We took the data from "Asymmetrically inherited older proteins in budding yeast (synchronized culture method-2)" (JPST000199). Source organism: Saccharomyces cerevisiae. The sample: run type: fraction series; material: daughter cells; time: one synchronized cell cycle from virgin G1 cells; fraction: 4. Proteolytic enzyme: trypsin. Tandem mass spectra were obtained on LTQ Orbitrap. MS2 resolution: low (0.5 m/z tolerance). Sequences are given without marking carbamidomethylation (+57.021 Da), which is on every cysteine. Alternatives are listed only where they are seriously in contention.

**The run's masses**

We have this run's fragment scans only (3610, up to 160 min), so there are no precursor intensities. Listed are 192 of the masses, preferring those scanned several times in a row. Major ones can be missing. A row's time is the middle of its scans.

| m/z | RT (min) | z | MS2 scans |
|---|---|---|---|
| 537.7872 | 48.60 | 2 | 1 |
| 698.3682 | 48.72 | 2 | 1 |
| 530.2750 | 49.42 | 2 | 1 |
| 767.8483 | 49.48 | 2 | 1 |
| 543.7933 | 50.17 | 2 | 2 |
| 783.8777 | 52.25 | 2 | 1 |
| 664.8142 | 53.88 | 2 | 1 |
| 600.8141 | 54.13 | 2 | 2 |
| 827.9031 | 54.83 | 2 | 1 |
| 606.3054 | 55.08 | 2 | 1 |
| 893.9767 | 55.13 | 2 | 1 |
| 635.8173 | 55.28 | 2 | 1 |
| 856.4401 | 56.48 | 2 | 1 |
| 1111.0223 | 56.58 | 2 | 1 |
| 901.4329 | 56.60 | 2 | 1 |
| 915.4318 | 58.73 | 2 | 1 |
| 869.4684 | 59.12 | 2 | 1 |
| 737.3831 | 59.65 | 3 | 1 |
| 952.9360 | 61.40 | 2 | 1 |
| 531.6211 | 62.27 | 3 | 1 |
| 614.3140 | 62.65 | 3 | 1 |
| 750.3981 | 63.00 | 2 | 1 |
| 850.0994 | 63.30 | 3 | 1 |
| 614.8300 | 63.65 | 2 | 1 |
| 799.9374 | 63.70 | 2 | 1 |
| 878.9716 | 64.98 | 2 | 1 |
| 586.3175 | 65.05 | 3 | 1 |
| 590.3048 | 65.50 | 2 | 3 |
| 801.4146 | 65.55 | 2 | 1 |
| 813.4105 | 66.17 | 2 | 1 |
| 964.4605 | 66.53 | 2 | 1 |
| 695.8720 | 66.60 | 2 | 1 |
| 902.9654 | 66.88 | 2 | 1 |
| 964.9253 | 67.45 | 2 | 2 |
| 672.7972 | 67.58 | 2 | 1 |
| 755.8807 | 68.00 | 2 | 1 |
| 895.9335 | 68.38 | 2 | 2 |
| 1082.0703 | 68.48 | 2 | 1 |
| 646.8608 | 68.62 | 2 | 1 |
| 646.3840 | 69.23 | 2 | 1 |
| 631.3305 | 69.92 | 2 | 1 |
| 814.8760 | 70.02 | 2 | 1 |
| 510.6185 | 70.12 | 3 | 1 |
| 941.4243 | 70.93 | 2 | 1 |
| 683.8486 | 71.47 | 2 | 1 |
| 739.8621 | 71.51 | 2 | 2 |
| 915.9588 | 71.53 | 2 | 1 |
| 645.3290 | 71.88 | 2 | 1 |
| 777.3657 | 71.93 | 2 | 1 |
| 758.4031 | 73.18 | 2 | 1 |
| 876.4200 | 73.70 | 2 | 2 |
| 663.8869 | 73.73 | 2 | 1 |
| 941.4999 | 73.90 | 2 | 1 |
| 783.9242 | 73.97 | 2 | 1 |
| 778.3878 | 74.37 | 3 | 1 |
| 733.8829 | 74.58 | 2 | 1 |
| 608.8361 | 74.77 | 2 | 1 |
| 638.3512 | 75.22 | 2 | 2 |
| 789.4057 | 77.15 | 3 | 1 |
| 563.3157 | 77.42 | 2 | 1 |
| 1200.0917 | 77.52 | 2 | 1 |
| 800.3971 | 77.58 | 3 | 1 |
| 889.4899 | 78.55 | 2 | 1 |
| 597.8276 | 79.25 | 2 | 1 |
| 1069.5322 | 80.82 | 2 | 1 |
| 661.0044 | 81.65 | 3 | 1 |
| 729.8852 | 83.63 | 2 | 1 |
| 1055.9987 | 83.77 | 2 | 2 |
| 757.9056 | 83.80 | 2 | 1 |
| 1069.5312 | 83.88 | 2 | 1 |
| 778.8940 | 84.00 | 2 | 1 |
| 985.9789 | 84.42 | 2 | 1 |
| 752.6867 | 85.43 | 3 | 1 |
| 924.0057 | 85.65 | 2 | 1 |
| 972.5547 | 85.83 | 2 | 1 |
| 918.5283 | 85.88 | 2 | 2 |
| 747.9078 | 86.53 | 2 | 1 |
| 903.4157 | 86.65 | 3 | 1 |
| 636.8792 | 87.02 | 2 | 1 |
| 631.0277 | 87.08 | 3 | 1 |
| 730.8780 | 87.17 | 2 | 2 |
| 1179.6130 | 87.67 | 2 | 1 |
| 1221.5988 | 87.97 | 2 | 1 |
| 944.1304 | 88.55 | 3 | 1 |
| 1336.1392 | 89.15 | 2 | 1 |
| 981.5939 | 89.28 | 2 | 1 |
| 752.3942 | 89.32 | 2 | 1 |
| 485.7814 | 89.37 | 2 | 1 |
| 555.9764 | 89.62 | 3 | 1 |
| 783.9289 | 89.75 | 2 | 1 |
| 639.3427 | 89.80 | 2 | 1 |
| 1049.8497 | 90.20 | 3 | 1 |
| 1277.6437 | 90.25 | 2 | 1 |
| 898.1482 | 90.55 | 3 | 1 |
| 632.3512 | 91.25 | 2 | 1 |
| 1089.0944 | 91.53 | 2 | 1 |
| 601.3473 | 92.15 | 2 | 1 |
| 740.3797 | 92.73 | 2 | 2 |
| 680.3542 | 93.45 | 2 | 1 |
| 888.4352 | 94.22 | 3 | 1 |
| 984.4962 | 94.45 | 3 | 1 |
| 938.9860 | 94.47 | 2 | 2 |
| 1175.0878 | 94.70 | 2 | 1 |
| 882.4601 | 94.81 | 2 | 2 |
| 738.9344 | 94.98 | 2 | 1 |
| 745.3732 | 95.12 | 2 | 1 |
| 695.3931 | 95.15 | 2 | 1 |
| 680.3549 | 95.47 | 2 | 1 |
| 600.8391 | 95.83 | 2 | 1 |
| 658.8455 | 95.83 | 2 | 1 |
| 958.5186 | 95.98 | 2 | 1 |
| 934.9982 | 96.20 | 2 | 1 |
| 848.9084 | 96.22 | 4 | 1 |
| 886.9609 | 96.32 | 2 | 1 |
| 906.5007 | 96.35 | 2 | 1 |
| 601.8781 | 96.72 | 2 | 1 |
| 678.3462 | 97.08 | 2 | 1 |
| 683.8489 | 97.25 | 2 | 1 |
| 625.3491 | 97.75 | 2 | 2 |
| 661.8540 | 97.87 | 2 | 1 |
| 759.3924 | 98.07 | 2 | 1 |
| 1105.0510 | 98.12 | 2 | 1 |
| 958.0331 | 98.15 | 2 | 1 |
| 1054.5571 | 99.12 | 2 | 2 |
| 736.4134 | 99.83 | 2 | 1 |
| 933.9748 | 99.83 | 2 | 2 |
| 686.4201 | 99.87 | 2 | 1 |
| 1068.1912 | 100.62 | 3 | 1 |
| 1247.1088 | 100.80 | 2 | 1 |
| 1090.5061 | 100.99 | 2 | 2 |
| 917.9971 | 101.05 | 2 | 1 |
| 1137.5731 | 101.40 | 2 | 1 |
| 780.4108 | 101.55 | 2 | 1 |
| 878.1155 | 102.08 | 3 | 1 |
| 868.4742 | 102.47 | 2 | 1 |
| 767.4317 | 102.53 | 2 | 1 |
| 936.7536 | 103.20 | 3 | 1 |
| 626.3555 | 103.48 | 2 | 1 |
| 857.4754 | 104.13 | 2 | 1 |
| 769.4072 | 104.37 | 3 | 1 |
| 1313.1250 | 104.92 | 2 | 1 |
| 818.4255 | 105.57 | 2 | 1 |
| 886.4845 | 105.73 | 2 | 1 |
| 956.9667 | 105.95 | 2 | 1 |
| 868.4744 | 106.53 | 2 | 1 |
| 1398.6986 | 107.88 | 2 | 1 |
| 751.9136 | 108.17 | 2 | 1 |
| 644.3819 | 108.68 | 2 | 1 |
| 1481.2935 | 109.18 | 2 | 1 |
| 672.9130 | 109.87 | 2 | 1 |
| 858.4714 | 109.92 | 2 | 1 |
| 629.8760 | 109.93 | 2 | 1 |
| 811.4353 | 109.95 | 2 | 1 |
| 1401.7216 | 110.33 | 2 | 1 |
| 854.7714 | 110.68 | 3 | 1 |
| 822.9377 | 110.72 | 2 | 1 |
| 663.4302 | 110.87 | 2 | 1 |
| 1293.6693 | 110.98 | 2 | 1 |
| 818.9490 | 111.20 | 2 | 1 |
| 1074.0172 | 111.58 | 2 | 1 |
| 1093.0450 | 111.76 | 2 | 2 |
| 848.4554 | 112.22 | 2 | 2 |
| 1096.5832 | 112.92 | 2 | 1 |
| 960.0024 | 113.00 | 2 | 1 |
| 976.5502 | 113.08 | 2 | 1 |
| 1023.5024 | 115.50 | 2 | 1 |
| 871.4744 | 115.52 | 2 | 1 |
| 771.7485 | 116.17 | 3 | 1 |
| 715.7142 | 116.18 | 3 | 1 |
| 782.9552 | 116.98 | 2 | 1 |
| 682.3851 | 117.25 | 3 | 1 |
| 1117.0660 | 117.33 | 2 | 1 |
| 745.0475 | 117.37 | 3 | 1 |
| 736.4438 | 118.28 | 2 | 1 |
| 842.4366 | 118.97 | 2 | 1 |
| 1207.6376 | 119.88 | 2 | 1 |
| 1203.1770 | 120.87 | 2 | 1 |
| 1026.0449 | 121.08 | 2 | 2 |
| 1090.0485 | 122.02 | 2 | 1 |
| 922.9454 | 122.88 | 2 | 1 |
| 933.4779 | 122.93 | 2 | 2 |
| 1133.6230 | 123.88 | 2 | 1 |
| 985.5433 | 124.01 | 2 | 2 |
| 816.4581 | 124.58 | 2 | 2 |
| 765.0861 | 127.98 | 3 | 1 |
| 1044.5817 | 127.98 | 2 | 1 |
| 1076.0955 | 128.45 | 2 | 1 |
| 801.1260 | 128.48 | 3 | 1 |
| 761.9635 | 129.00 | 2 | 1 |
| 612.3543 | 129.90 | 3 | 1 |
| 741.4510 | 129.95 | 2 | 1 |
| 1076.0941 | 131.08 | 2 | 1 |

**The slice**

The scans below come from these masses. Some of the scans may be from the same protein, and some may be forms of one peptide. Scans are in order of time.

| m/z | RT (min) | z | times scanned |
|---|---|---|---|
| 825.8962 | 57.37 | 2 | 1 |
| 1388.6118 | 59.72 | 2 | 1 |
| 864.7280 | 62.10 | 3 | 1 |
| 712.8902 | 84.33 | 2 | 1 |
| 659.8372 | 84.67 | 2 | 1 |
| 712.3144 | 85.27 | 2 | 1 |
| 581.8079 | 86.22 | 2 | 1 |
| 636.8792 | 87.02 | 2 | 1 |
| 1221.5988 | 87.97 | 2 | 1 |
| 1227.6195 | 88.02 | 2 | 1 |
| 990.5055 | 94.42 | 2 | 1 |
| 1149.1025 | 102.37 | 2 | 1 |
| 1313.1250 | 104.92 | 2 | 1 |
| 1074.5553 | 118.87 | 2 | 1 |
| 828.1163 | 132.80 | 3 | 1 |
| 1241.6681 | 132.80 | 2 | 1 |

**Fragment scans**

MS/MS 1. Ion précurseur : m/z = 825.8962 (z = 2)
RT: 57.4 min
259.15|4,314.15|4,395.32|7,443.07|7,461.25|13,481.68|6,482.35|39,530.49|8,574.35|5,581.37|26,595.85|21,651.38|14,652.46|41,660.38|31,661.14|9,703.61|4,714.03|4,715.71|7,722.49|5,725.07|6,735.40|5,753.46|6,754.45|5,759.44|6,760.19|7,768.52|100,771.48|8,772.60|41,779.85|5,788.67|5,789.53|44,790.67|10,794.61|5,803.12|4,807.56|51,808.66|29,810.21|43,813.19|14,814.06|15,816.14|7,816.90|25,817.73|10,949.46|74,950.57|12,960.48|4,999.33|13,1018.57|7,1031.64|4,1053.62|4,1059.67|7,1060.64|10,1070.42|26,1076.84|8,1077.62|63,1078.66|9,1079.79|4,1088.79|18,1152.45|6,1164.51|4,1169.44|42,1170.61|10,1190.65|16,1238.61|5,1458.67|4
Proposed peptide: DSEEIQCHAVSTLR[+6.0201]
Assignment confidence: secure
What each peak is:
y13^2	768.52
y8	949.46
y9	1077.62
y7	789.53
b10	1169.44
y6	652.46
y4	482.35
y11^2	660.38
b9	1070.42
y5	581.37
prec-18^2	816.90
y10^2	595.85
y10	1190.65
y11-18^2	651.38
b8	999.33
b4	461.25
y8 iso1	950.57
b10 iso1	1170.61
y7 iso1	790.67
y9 iso1	1078.66
y7-18	771.48
y9-18^2	530.49
y9-18	1059.67
b4-18	443.07
y3	395.32
b10-17	1152.45
y12^2	725.07
y13-18^2	759.44
b5	574.35
b11-18	1238.61
b3-18	314.15

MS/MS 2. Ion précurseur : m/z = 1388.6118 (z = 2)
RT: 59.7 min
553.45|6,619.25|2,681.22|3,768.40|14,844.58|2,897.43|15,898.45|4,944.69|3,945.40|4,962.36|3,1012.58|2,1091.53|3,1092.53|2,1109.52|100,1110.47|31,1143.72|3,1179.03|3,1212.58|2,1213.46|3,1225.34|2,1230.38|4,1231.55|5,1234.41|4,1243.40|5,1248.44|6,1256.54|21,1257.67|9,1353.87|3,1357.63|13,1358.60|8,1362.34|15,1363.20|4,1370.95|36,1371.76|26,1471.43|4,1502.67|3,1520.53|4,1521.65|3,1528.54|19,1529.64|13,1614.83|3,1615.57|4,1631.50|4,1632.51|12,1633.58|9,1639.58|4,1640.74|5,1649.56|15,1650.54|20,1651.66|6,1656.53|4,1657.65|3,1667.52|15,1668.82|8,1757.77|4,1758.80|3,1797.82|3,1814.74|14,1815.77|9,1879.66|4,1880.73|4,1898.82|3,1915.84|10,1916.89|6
Proposed peptide: YQQAQNQTGTQGNTFPDESQYQSR
Assignment confidence: secure
What each peak is:
y9	1109.52
y9 iso1	1110.47
y10	1256.54
y13	1528.54
y7	897.43
y16	1814.74
y6	768.40
y13 iso1	1529.64
y11	1357.63
y17	1915.84
y16 iso1	1815.77
y10 iso1	1257.67
y11 iso1	1358.60
b11	1248.44
y17 iso1	1916.89
b11-17	1231.55
b8-17	945.40
y15	1757.77
y7 iso1	898.45
b14	1520.53
y5	681.22
y9-18	1091.53
b14-18	1502.67
b8	962.36
y21^2	1179.03
b14 iso1	1521.65
y17-17	1898.82
y20^2	1143.72
y15 iso1	1758.80
y16-17	1797.82
b5	619.25

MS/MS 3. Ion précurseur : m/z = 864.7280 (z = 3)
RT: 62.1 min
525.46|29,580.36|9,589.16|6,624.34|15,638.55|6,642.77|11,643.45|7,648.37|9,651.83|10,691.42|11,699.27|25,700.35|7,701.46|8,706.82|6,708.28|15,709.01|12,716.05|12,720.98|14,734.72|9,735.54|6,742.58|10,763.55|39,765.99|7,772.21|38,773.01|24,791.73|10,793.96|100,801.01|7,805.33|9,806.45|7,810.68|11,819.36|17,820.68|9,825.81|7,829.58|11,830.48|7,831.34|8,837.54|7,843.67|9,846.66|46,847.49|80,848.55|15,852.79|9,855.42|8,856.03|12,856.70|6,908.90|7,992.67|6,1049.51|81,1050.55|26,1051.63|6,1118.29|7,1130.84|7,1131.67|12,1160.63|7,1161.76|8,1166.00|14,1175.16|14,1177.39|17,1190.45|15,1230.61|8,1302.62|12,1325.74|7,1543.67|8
Proposed peptide: YIGDHPDCSGTVIQPEYNTSNPK
Assignment confidence: probable
What each peak is:
y9	1049.51
b14-18^2	763.55
b14^2	772.21
y9^2	525.46
y9 iso1	1050.55
b13-18^2	699.27
y10	1177.39
b13^2	708.28
b21^2	1175.16
b21-18^2	1166.00
b12	1302.62
b12-18^2	642.77
y22^3	810.68
b12^2	651.83
y7-18	805.33
b14	1543.67
b20^2	1118.29
y10-17	1160.63

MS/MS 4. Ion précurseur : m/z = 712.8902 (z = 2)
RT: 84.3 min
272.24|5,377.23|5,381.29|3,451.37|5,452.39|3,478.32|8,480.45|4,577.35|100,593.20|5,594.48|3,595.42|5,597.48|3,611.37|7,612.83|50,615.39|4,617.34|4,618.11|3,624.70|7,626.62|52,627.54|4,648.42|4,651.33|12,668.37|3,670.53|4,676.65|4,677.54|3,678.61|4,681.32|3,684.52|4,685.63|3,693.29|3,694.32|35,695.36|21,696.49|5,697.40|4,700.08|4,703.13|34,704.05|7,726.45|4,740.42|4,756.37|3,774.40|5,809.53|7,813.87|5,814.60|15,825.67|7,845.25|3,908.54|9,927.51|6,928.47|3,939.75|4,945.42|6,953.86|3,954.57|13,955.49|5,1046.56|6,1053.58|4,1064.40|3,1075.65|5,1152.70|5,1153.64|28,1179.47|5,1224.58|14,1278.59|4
Proposed peptide: SIAPEIYGNLDVK[+6.0201]
Assignment confidence: secure
What each peak is:
y10^2 or y5-17	577.35
y11^2	612.83
y10	1153.64
y7	814.60
y11	1224.58
y6	651.33
b6	611.37
b9	945.42
b7	774.40
b3	272.24
y4	480.45
y5	594.48
b7-18	756.37

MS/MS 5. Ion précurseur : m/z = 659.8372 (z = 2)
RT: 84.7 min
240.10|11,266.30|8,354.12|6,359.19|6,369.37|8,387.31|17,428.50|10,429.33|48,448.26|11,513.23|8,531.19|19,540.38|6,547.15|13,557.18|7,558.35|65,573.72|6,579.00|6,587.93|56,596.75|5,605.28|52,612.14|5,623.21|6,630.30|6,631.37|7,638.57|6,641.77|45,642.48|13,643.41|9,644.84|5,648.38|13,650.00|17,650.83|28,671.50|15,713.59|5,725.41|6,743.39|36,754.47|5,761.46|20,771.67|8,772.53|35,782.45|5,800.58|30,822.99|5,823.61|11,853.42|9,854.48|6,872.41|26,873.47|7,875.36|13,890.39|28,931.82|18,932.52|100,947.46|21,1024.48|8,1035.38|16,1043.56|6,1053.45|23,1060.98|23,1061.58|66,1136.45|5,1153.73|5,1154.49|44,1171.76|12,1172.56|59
Proposed peptide: GSIECTIEYLK[+6.0201]
Assignment confidence: secure
What each peak is:
y7	932.52
y8	1061.58
y4	558.35
y9^2	587.93
y3	429.33
b7-18	743.39
y6	772.53
b8	890.39
prec-18^2	650.83
b8-18	872.41
b9	1053.45
b7	761.46
b4	387.31
y5	671.50
b5	547.15
b6	648.38
b3-18	240.10
b4-18	369.37
y2	266.30
b8-18 iso1	873.47
y4-18	540.38
a4	359.19
b6-18	630.30
y8-18	1043.56
y6-18	754.47

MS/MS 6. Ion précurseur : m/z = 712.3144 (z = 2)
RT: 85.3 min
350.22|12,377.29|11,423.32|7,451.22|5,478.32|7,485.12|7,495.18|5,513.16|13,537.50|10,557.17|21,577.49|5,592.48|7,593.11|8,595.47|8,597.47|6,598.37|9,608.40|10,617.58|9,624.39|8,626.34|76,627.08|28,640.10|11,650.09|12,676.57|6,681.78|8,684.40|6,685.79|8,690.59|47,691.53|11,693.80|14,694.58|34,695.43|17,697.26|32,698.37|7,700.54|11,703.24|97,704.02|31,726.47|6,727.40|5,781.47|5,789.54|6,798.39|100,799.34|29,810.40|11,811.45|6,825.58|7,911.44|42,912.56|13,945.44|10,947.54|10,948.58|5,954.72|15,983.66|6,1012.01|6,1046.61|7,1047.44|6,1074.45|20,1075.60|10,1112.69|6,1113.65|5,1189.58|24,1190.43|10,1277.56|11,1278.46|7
Proposed peptide: SFDYITCNFEK
Assignment confidence: secure
What each peak is:
y6	798.39
prec-18^2	703.24
b5	626.34
y7	911.44
y5	697.26
y6 iso1	799.34
y9	1189.58
y8	1074.45
b4	513.16
y7 iso1	912.56
b3	350.22
b10	1277.56
b5-18	608.40
y8 iso1	1075.60
y9 iso1	1190.43
a5	598.37
y9^2	595.47
y5 iso1	698.37
y3	423.32
b10 iso1	1278.46
b6	727.40
b4-18	495.18

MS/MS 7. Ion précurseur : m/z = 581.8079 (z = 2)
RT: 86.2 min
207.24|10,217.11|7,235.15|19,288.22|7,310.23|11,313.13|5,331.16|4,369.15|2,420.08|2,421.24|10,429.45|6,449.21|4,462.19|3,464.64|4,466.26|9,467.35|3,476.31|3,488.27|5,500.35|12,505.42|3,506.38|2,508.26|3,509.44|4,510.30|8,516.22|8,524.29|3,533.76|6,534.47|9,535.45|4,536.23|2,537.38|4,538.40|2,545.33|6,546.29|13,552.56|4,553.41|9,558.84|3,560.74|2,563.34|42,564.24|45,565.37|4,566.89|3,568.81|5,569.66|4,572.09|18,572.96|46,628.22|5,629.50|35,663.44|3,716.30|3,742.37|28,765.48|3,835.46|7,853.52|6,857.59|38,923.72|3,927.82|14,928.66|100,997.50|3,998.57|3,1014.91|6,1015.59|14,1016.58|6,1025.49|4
Proposed peptide: FSADIEALYK[+6.0201]
Assignment confidence: secure
What each peak is:
y8	928.66
prec-18^2	572.96
y7	857.59
y5	629.50
y6	742.37
b2	235.15
y9	1015.59
y4	500.35
b4	421.24
a2	207.24
b5	534.47
b5-18	516.22
b3-18	288.22
b2-18	217.11
y9 iso1	1016.58
b5 iso1	535.45
y9-18	997.50
b6	663.44
b7-18	716.30

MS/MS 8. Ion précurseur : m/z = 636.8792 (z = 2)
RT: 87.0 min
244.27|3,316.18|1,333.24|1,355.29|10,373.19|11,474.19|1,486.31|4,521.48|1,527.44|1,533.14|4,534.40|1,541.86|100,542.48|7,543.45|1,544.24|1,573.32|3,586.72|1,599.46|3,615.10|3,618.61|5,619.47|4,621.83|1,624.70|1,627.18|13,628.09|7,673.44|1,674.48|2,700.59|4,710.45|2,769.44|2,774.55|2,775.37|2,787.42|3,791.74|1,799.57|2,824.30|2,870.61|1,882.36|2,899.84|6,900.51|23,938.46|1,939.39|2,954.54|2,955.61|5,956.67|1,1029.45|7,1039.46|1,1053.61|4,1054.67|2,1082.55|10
Proposed peptide: DKETVNVVLKK
Assignment confidence: secure
What each peak is:
y8	900.51
b3	373.19
b3-18	355.29
y6	700.59
b5	573.32
b2	244.27
y7	799.57

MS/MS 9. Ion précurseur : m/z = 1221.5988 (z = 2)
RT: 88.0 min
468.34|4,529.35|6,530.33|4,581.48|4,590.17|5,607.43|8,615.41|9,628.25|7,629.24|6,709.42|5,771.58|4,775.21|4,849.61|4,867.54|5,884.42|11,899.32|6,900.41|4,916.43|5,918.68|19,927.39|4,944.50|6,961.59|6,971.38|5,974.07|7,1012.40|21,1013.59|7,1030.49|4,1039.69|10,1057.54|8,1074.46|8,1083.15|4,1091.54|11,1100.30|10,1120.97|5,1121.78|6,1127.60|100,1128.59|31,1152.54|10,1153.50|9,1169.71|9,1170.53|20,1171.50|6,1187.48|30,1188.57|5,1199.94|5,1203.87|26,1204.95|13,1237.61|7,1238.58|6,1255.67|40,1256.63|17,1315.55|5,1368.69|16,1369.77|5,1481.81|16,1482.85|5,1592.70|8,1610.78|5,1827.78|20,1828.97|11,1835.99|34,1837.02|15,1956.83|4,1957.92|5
Proposed peptide: SNYNQPQELIKPNWDEELPK
Assignment confidence: secure
What each peak is:
y9	1127.60
y10	1255.67
y15	1835.99
y9 iso1	1128.59
b10	1187.48
y8-18	1012.40
b10-17	1170.53
b15	1827.78
y15^2	918.68
y10 iso1	1256.63
y12	1481.81
y11	1368.69
y15 iso1	1837.02
b15 iso1	1828.97
b18^2	1100.30
y17^2	1039.69
y5	615.41
b9-17	1057.54
b5	607.43
b9	1074.46
y8-18 iso1	1013.59
y10^2	628.25
y10-18	1237.61
b8-17	944.50
b8	961.59
b10-17 iso1	1171.50
b11	1315.55
y13	1610.78
y11 iso1	1369.77
b5-17	590.17
b10 iso1	1188.57
y12 iso1	1482.85
b16 iso1	1957.92
y7	916.43
y4-18	468.34
y8	1030.49
b16	1956.83

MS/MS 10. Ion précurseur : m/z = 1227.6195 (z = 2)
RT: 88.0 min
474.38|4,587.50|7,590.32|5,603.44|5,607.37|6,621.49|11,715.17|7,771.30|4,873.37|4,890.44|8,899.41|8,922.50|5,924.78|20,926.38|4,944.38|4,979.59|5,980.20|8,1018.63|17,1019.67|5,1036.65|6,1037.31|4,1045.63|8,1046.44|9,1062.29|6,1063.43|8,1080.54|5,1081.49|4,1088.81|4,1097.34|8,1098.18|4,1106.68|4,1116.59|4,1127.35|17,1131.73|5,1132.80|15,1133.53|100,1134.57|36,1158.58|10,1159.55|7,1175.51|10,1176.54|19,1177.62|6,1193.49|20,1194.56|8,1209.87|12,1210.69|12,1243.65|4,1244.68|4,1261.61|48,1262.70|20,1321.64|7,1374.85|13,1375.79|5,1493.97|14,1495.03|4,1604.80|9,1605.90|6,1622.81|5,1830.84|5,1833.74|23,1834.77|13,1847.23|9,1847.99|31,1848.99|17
Relative to scan 9, this peptide measures about 12.04 Da heavier. Recurring here: that scan's b5. Moved by the same mass, divided by the ion's charge: that scan's y12 to 1493.97, y13 to 1622.81, y15 to 1847.99, y15^2 to 924.78, y17^2 to 1045.63.
Proposed peptide: SNYNQPQELIK[+6.0201]PNWDEELPK[+6.0201]
Assignment confidence: secure
What each peak is:
y9	1133.53
y9 iso1	1134.57
y15	1847.99
b15	1833.74
y15^2	924.78
y18^2	1127.35
y15 iso1	1848.99
y8-18	1018.63
y12	1493.97
b15 iso1	1834.77
y5	621.49
a9 or b17^2	1046.44
y13-18	1604.80
y17^2	1045.63
b11	1321.64
y8	1036.65
b5	607.37
y15-17	1830.84
y8-18 iso1	1019.67
y13	1622.81
y5-18	603.44
b5-17	590.32
y7	922.50
b8-17	944.38
y4-18	474.38
y9-17	1116.59
y12 iso1	1495.03

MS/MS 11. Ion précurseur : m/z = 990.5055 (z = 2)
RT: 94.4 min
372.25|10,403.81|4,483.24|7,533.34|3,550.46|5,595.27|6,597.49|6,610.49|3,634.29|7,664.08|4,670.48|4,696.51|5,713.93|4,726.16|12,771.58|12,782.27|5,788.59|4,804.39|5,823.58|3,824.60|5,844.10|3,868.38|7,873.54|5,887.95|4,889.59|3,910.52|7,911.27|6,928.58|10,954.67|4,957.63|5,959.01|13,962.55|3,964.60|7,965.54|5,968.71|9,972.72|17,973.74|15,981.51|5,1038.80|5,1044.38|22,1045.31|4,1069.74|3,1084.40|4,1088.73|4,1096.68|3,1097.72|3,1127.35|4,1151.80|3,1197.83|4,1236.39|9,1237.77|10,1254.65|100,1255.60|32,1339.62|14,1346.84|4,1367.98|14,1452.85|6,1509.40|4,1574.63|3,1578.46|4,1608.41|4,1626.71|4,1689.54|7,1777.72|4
Proposed peptide: IQIEEIPISWHEVDGSK
Assignment confidence: secure
What each peak is:
y11	1254.65
y11 iso1	1255.60
y9	1044.38
y12	1367.98
y7	771.58
b6	726.16
y11-17	1237.77
y6	634.29
b5-18	595.27
prec-18^2	981.51
y8	957.63
y9 iso1	1045.31
b11	1346.84
b7	823.58
b13	1574.63

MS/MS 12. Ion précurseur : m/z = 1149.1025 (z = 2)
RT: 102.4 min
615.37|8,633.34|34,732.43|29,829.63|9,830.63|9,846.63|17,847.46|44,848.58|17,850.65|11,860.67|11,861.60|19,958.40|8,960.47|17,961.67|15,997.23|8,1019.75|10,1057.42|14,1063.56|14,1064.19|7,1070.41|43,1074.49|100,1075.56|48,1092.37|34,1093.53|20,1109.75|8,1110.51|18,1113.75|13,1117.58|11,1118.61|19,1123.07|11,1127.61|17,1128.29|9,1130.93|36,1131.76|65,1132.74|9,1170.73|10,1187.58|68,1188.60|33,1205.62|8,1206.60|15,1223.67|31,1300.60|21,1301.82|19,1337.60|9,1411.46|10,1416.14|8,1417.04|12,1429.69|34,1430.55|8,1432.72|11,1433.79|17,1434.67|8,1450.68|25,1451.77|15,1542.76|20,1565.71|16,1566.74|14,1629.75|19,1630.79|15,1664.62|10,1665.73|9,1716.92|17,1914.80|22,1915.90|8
Proposed peptide: NGPNPTSSLEIINIDVGTNTLK
Assignment confidence: secure
What each peak is:
y10	1074.49
y11	1187.58
y10 iso1	1075.56
y8	847.46
y21^2 or b11-18	1092.37
y6	633.34
y13	1429.69
y11 iso1	1188.60
b12	1223.67
y7	732.43
b14	1450.68
y18	1914.80
y12	1300.60
y14	1542.76
y15	1629.75
b11	1110.51
b14-17	1433.79
y8 iso1	848.58
y9	960.47
y16	1716.92
b15	1565.71
b12-17	1206.60
b14 iso1	1451.77
y15 iso1	1630.79
y10-17	1057.42
y20^2	1063.56
b15 iso1	1566.74
b14-18	1432.72
b16	1664.62
b13	1337.60
b16 iso1	1665.73
y13 iso1	1430.55
y18 iso1	1915.90
b14-17 iso1	1434.67
b12-18	1205.62
b10	997.23

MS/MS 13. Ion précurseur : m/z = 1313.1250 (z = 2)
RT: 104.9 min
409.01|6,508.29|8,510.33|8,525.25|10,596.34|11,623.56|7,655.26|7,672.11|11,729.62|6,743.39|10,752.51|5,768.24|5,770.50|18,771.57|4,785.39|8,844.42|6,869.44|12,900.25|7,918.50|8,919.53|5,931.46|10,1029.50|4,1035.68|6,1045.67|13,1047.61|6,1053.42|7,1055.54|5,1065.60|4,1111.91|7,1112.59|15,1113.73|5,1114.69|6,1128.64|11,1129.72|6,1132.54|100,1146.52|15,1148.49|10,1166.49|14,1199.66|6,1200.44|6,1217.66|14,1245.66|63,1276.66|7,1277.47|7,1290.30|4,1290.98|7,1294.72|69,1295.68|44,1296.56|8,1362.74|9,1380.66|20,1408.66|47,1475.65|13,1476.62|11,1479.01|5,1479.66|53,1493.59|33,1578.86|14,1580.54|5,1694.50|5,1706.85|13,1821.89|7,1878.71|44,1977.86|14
Proposed peptide: GVTNFEVGDQVAYISNSTFAQYSK
Assignment confidence: secure
What each peak is:
y10	1132.54
y11	1245.66
y13	1479.66
y12	1408.66
y17	1878.71
b14	1493.59
b13	1380.66
b11	1146.52
y14	1578.86
y18	1977.86
b12	1217.66
y15	1706.85
b14-18	1475.65
b11-18	1128.64
y5	596.34
b14-18 iso1	1476.62
y6	743.39
y4	525.25
y8	931.46
b13-18	1362.74
y4-17	508.29
y16	1821.89
b12-18	1199.66
b10	1047.61
y7	844.42
b11-18 iso1	1129.72
b10-18	1029.50

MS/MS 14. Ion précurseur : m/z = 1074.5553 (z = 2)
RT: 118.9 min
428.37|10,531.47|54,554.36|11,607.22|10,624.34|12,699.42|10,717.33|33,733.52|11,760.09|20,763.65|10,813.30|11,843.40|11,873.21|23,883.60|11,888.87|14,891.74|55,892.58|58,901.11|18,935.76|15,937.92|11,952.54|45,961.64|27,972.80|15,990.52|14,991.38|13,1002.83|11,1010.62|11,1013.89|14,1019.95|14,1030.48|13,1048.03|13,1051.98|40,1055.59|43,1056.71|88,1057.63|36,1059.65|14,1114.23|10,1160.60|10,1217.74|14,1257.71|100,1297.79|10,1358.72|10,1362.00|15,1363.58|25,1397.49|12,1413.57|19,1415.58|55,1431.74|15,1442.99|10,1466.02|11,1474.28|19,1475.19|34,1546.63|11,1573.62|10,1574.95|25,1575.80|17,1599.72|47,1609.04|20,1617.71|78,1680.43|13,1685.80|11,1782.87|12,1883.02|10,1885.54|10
Proposed peptide: LIFDIMGTPNESLWPSVTK
Assignment confidence: probable
What each peak is:
y11	1257.71
b14	1617.71
b8	891.74
y13	1415.58
y5	531.47
b14-18	1599.72
y17-18^2	952.54
y6	717.33
y17^2	961.64
b13-18	1413.57
b13	1431.74
b6	733.52
y14	1546.63
y10	1160.60
y12	1358.72
b17-18	1883.02
y6-18 or y13-18^2	699.42

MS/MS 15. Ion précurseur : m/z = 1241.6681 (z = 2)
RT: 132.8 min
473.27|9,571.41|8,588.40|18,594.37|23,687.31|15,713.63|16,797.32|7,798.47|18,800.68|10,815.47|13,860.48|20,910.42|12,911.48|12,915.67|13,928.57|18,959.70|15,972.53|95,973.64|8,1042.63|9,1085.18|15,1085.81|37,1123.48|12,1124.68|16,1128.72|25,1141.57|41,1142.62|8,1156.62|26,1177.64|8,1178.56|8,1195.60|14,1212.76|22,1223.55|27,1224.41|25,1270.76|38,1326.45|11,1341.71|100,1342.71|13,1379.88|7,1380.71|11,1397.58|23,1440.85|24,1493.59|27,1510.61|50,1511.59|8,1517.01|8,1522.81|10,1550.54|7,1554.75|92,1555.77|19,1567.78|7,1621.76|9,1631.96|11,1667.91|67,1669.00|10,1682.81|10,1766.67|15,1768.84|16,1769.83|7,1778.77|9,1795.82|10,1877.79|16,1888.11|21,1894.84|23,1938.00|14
Proposed peptide: ILSCAGNVINVANAIGDIVDVLNK
Assignment confidence: secure
What each peak is:
y13	1341.71
y9	972.53
y15	1554.75
y16	1667.91
b15	1510.61
b11	1141.57
y12	1270.76
y10	1085.81
y11	1156.62
y22^2	1128.72
y14	1440.85
b19	1894.84
b14	1397.58
b12	1212.76
y15 iso1	1555.77
y5	588.40
b9	928.57
b8-17	798.47
b11-17	1124.68
y6	687.31
y21^2	1085.18
b12-17	1195.60
y19	1938.00
y13 iso1	1342.71
b8	815.47
y8	915.67
b11-18	1123.48
b9-17	911.48
b9-18	910.42
b13	1326.45
b14-17	1380.71
y16 iso1	1669.00
b17	1682.81
b18	1795.82
y7	800.68
b10	1042.63
y4	473.27
b18-17	1778.77
y9 iso1	973.64
b11 iso1	1142.62
b15 iso1	1511.59
b14-18	1379.88
b16	1567.78
b8-18	797.32
b16-17	1550.54

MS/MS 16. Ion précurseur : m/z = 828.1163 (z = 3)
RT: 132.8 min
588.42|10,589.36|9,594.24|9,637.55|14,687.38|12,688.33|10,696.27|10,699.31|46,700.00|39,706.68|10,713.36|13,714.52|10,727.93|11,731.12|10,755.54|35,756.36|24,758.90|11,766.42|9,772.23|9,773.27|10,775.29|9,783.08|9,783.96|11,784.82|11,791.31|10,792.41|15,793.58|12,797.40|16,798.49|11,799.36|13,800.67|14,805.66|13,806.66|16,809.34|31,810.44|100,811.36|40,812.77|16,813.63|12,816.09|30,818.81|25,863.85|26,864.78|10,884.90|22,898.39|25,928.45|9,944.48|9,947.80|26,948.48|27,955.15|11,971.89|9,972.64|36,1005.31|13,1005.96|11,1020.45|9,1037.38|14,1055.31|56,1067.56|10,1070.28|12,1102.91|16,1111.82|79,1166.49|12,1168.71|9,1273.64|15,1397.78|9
The same neutral mass as scan 15, at another charge and at about the same time. Shared peaks include scan 15's b9, b14, y5, y6, y7 and y9.
Proposed peptide: ILSCAGNVINVANAIGDIVDVLNK
Assignment confidence: probable
What each peak is:
b22^2	1111.82
b21^2	1055.31
b14^2	699.31
y9	972.64
b18^2 or y8-17	898.39
b8-18	797.40
y7	800.67
y6	687.38
y5	588.42
y10-18	1067.56
b9	928.45
b23^2	1168.71
b14	1397.78

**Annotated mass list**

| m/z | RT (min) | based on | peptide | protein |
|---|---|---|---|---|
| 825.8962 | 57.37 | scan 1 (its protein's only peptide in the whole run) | DSEEIQCHAVSTLR[+6.0201] | VAC8 (rests on one peptide) |
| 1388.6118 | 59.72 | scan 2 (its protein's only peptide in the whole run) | YQQAQNQTGTQGNTFPDESQYQSR | AKL1 (rests on one peptide) |
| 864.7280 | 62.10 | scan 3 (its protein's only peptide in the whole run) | YIGDHPDCSGTVIQPEYNTSNPK | ROM2 (rests on one peptide) |
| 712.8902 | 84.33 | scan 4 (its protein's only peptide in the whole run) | SIAPEIYGNLDVK[+6.0201] | MCM7 (rests on one peptide) |
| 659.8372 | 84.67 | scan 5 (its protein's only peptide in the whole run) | GSIECTIEYLK[+6.0201] | DLD3 (rests on one peptide) |
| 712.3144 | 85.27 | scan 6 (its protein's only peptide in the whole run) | SFDYITCNFEK | FDC1 (rests on one peptide) |
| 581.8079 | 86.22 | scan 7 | FSADIEALYK[+6.0201] | NQM1 |
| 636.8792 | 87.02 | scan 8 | DKETVNVVLKK | HSP104 |
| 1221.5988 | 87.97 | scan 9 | SNYNQPQELIKPNWDEELPK | DBP2 |
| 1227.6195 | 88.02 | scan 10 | SNYNQPQELIK[+6.0201]PNWDEELPK[+6.0201] | DBP2 |
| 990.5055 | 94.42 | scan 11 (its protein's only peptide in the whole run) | IQIEEIPISWHEVDGSK | ALG5 (rests on one peptide) |
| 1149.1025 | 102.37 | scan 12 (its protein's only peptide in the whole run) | NGPNPTSSLEIINIDVGTNTLK | UTP8 (rests on one peptide) |
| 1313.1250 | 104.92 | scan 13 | GVTNFEVGDQVAYISNSTFAQYSK | ZTA1 |
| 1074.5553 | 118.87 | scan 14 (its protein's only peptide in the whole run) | LIFDIMGTPNESLWPSVTK | PHO85 (rests on one peptide) |
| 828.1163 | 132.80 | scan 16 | ILSCAGNVINVANAIGDIVDVLNK | HEK2 |
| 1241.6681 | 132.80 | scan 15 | ILSCAGNVINVANAIGDIVDVLNK | HEK2 |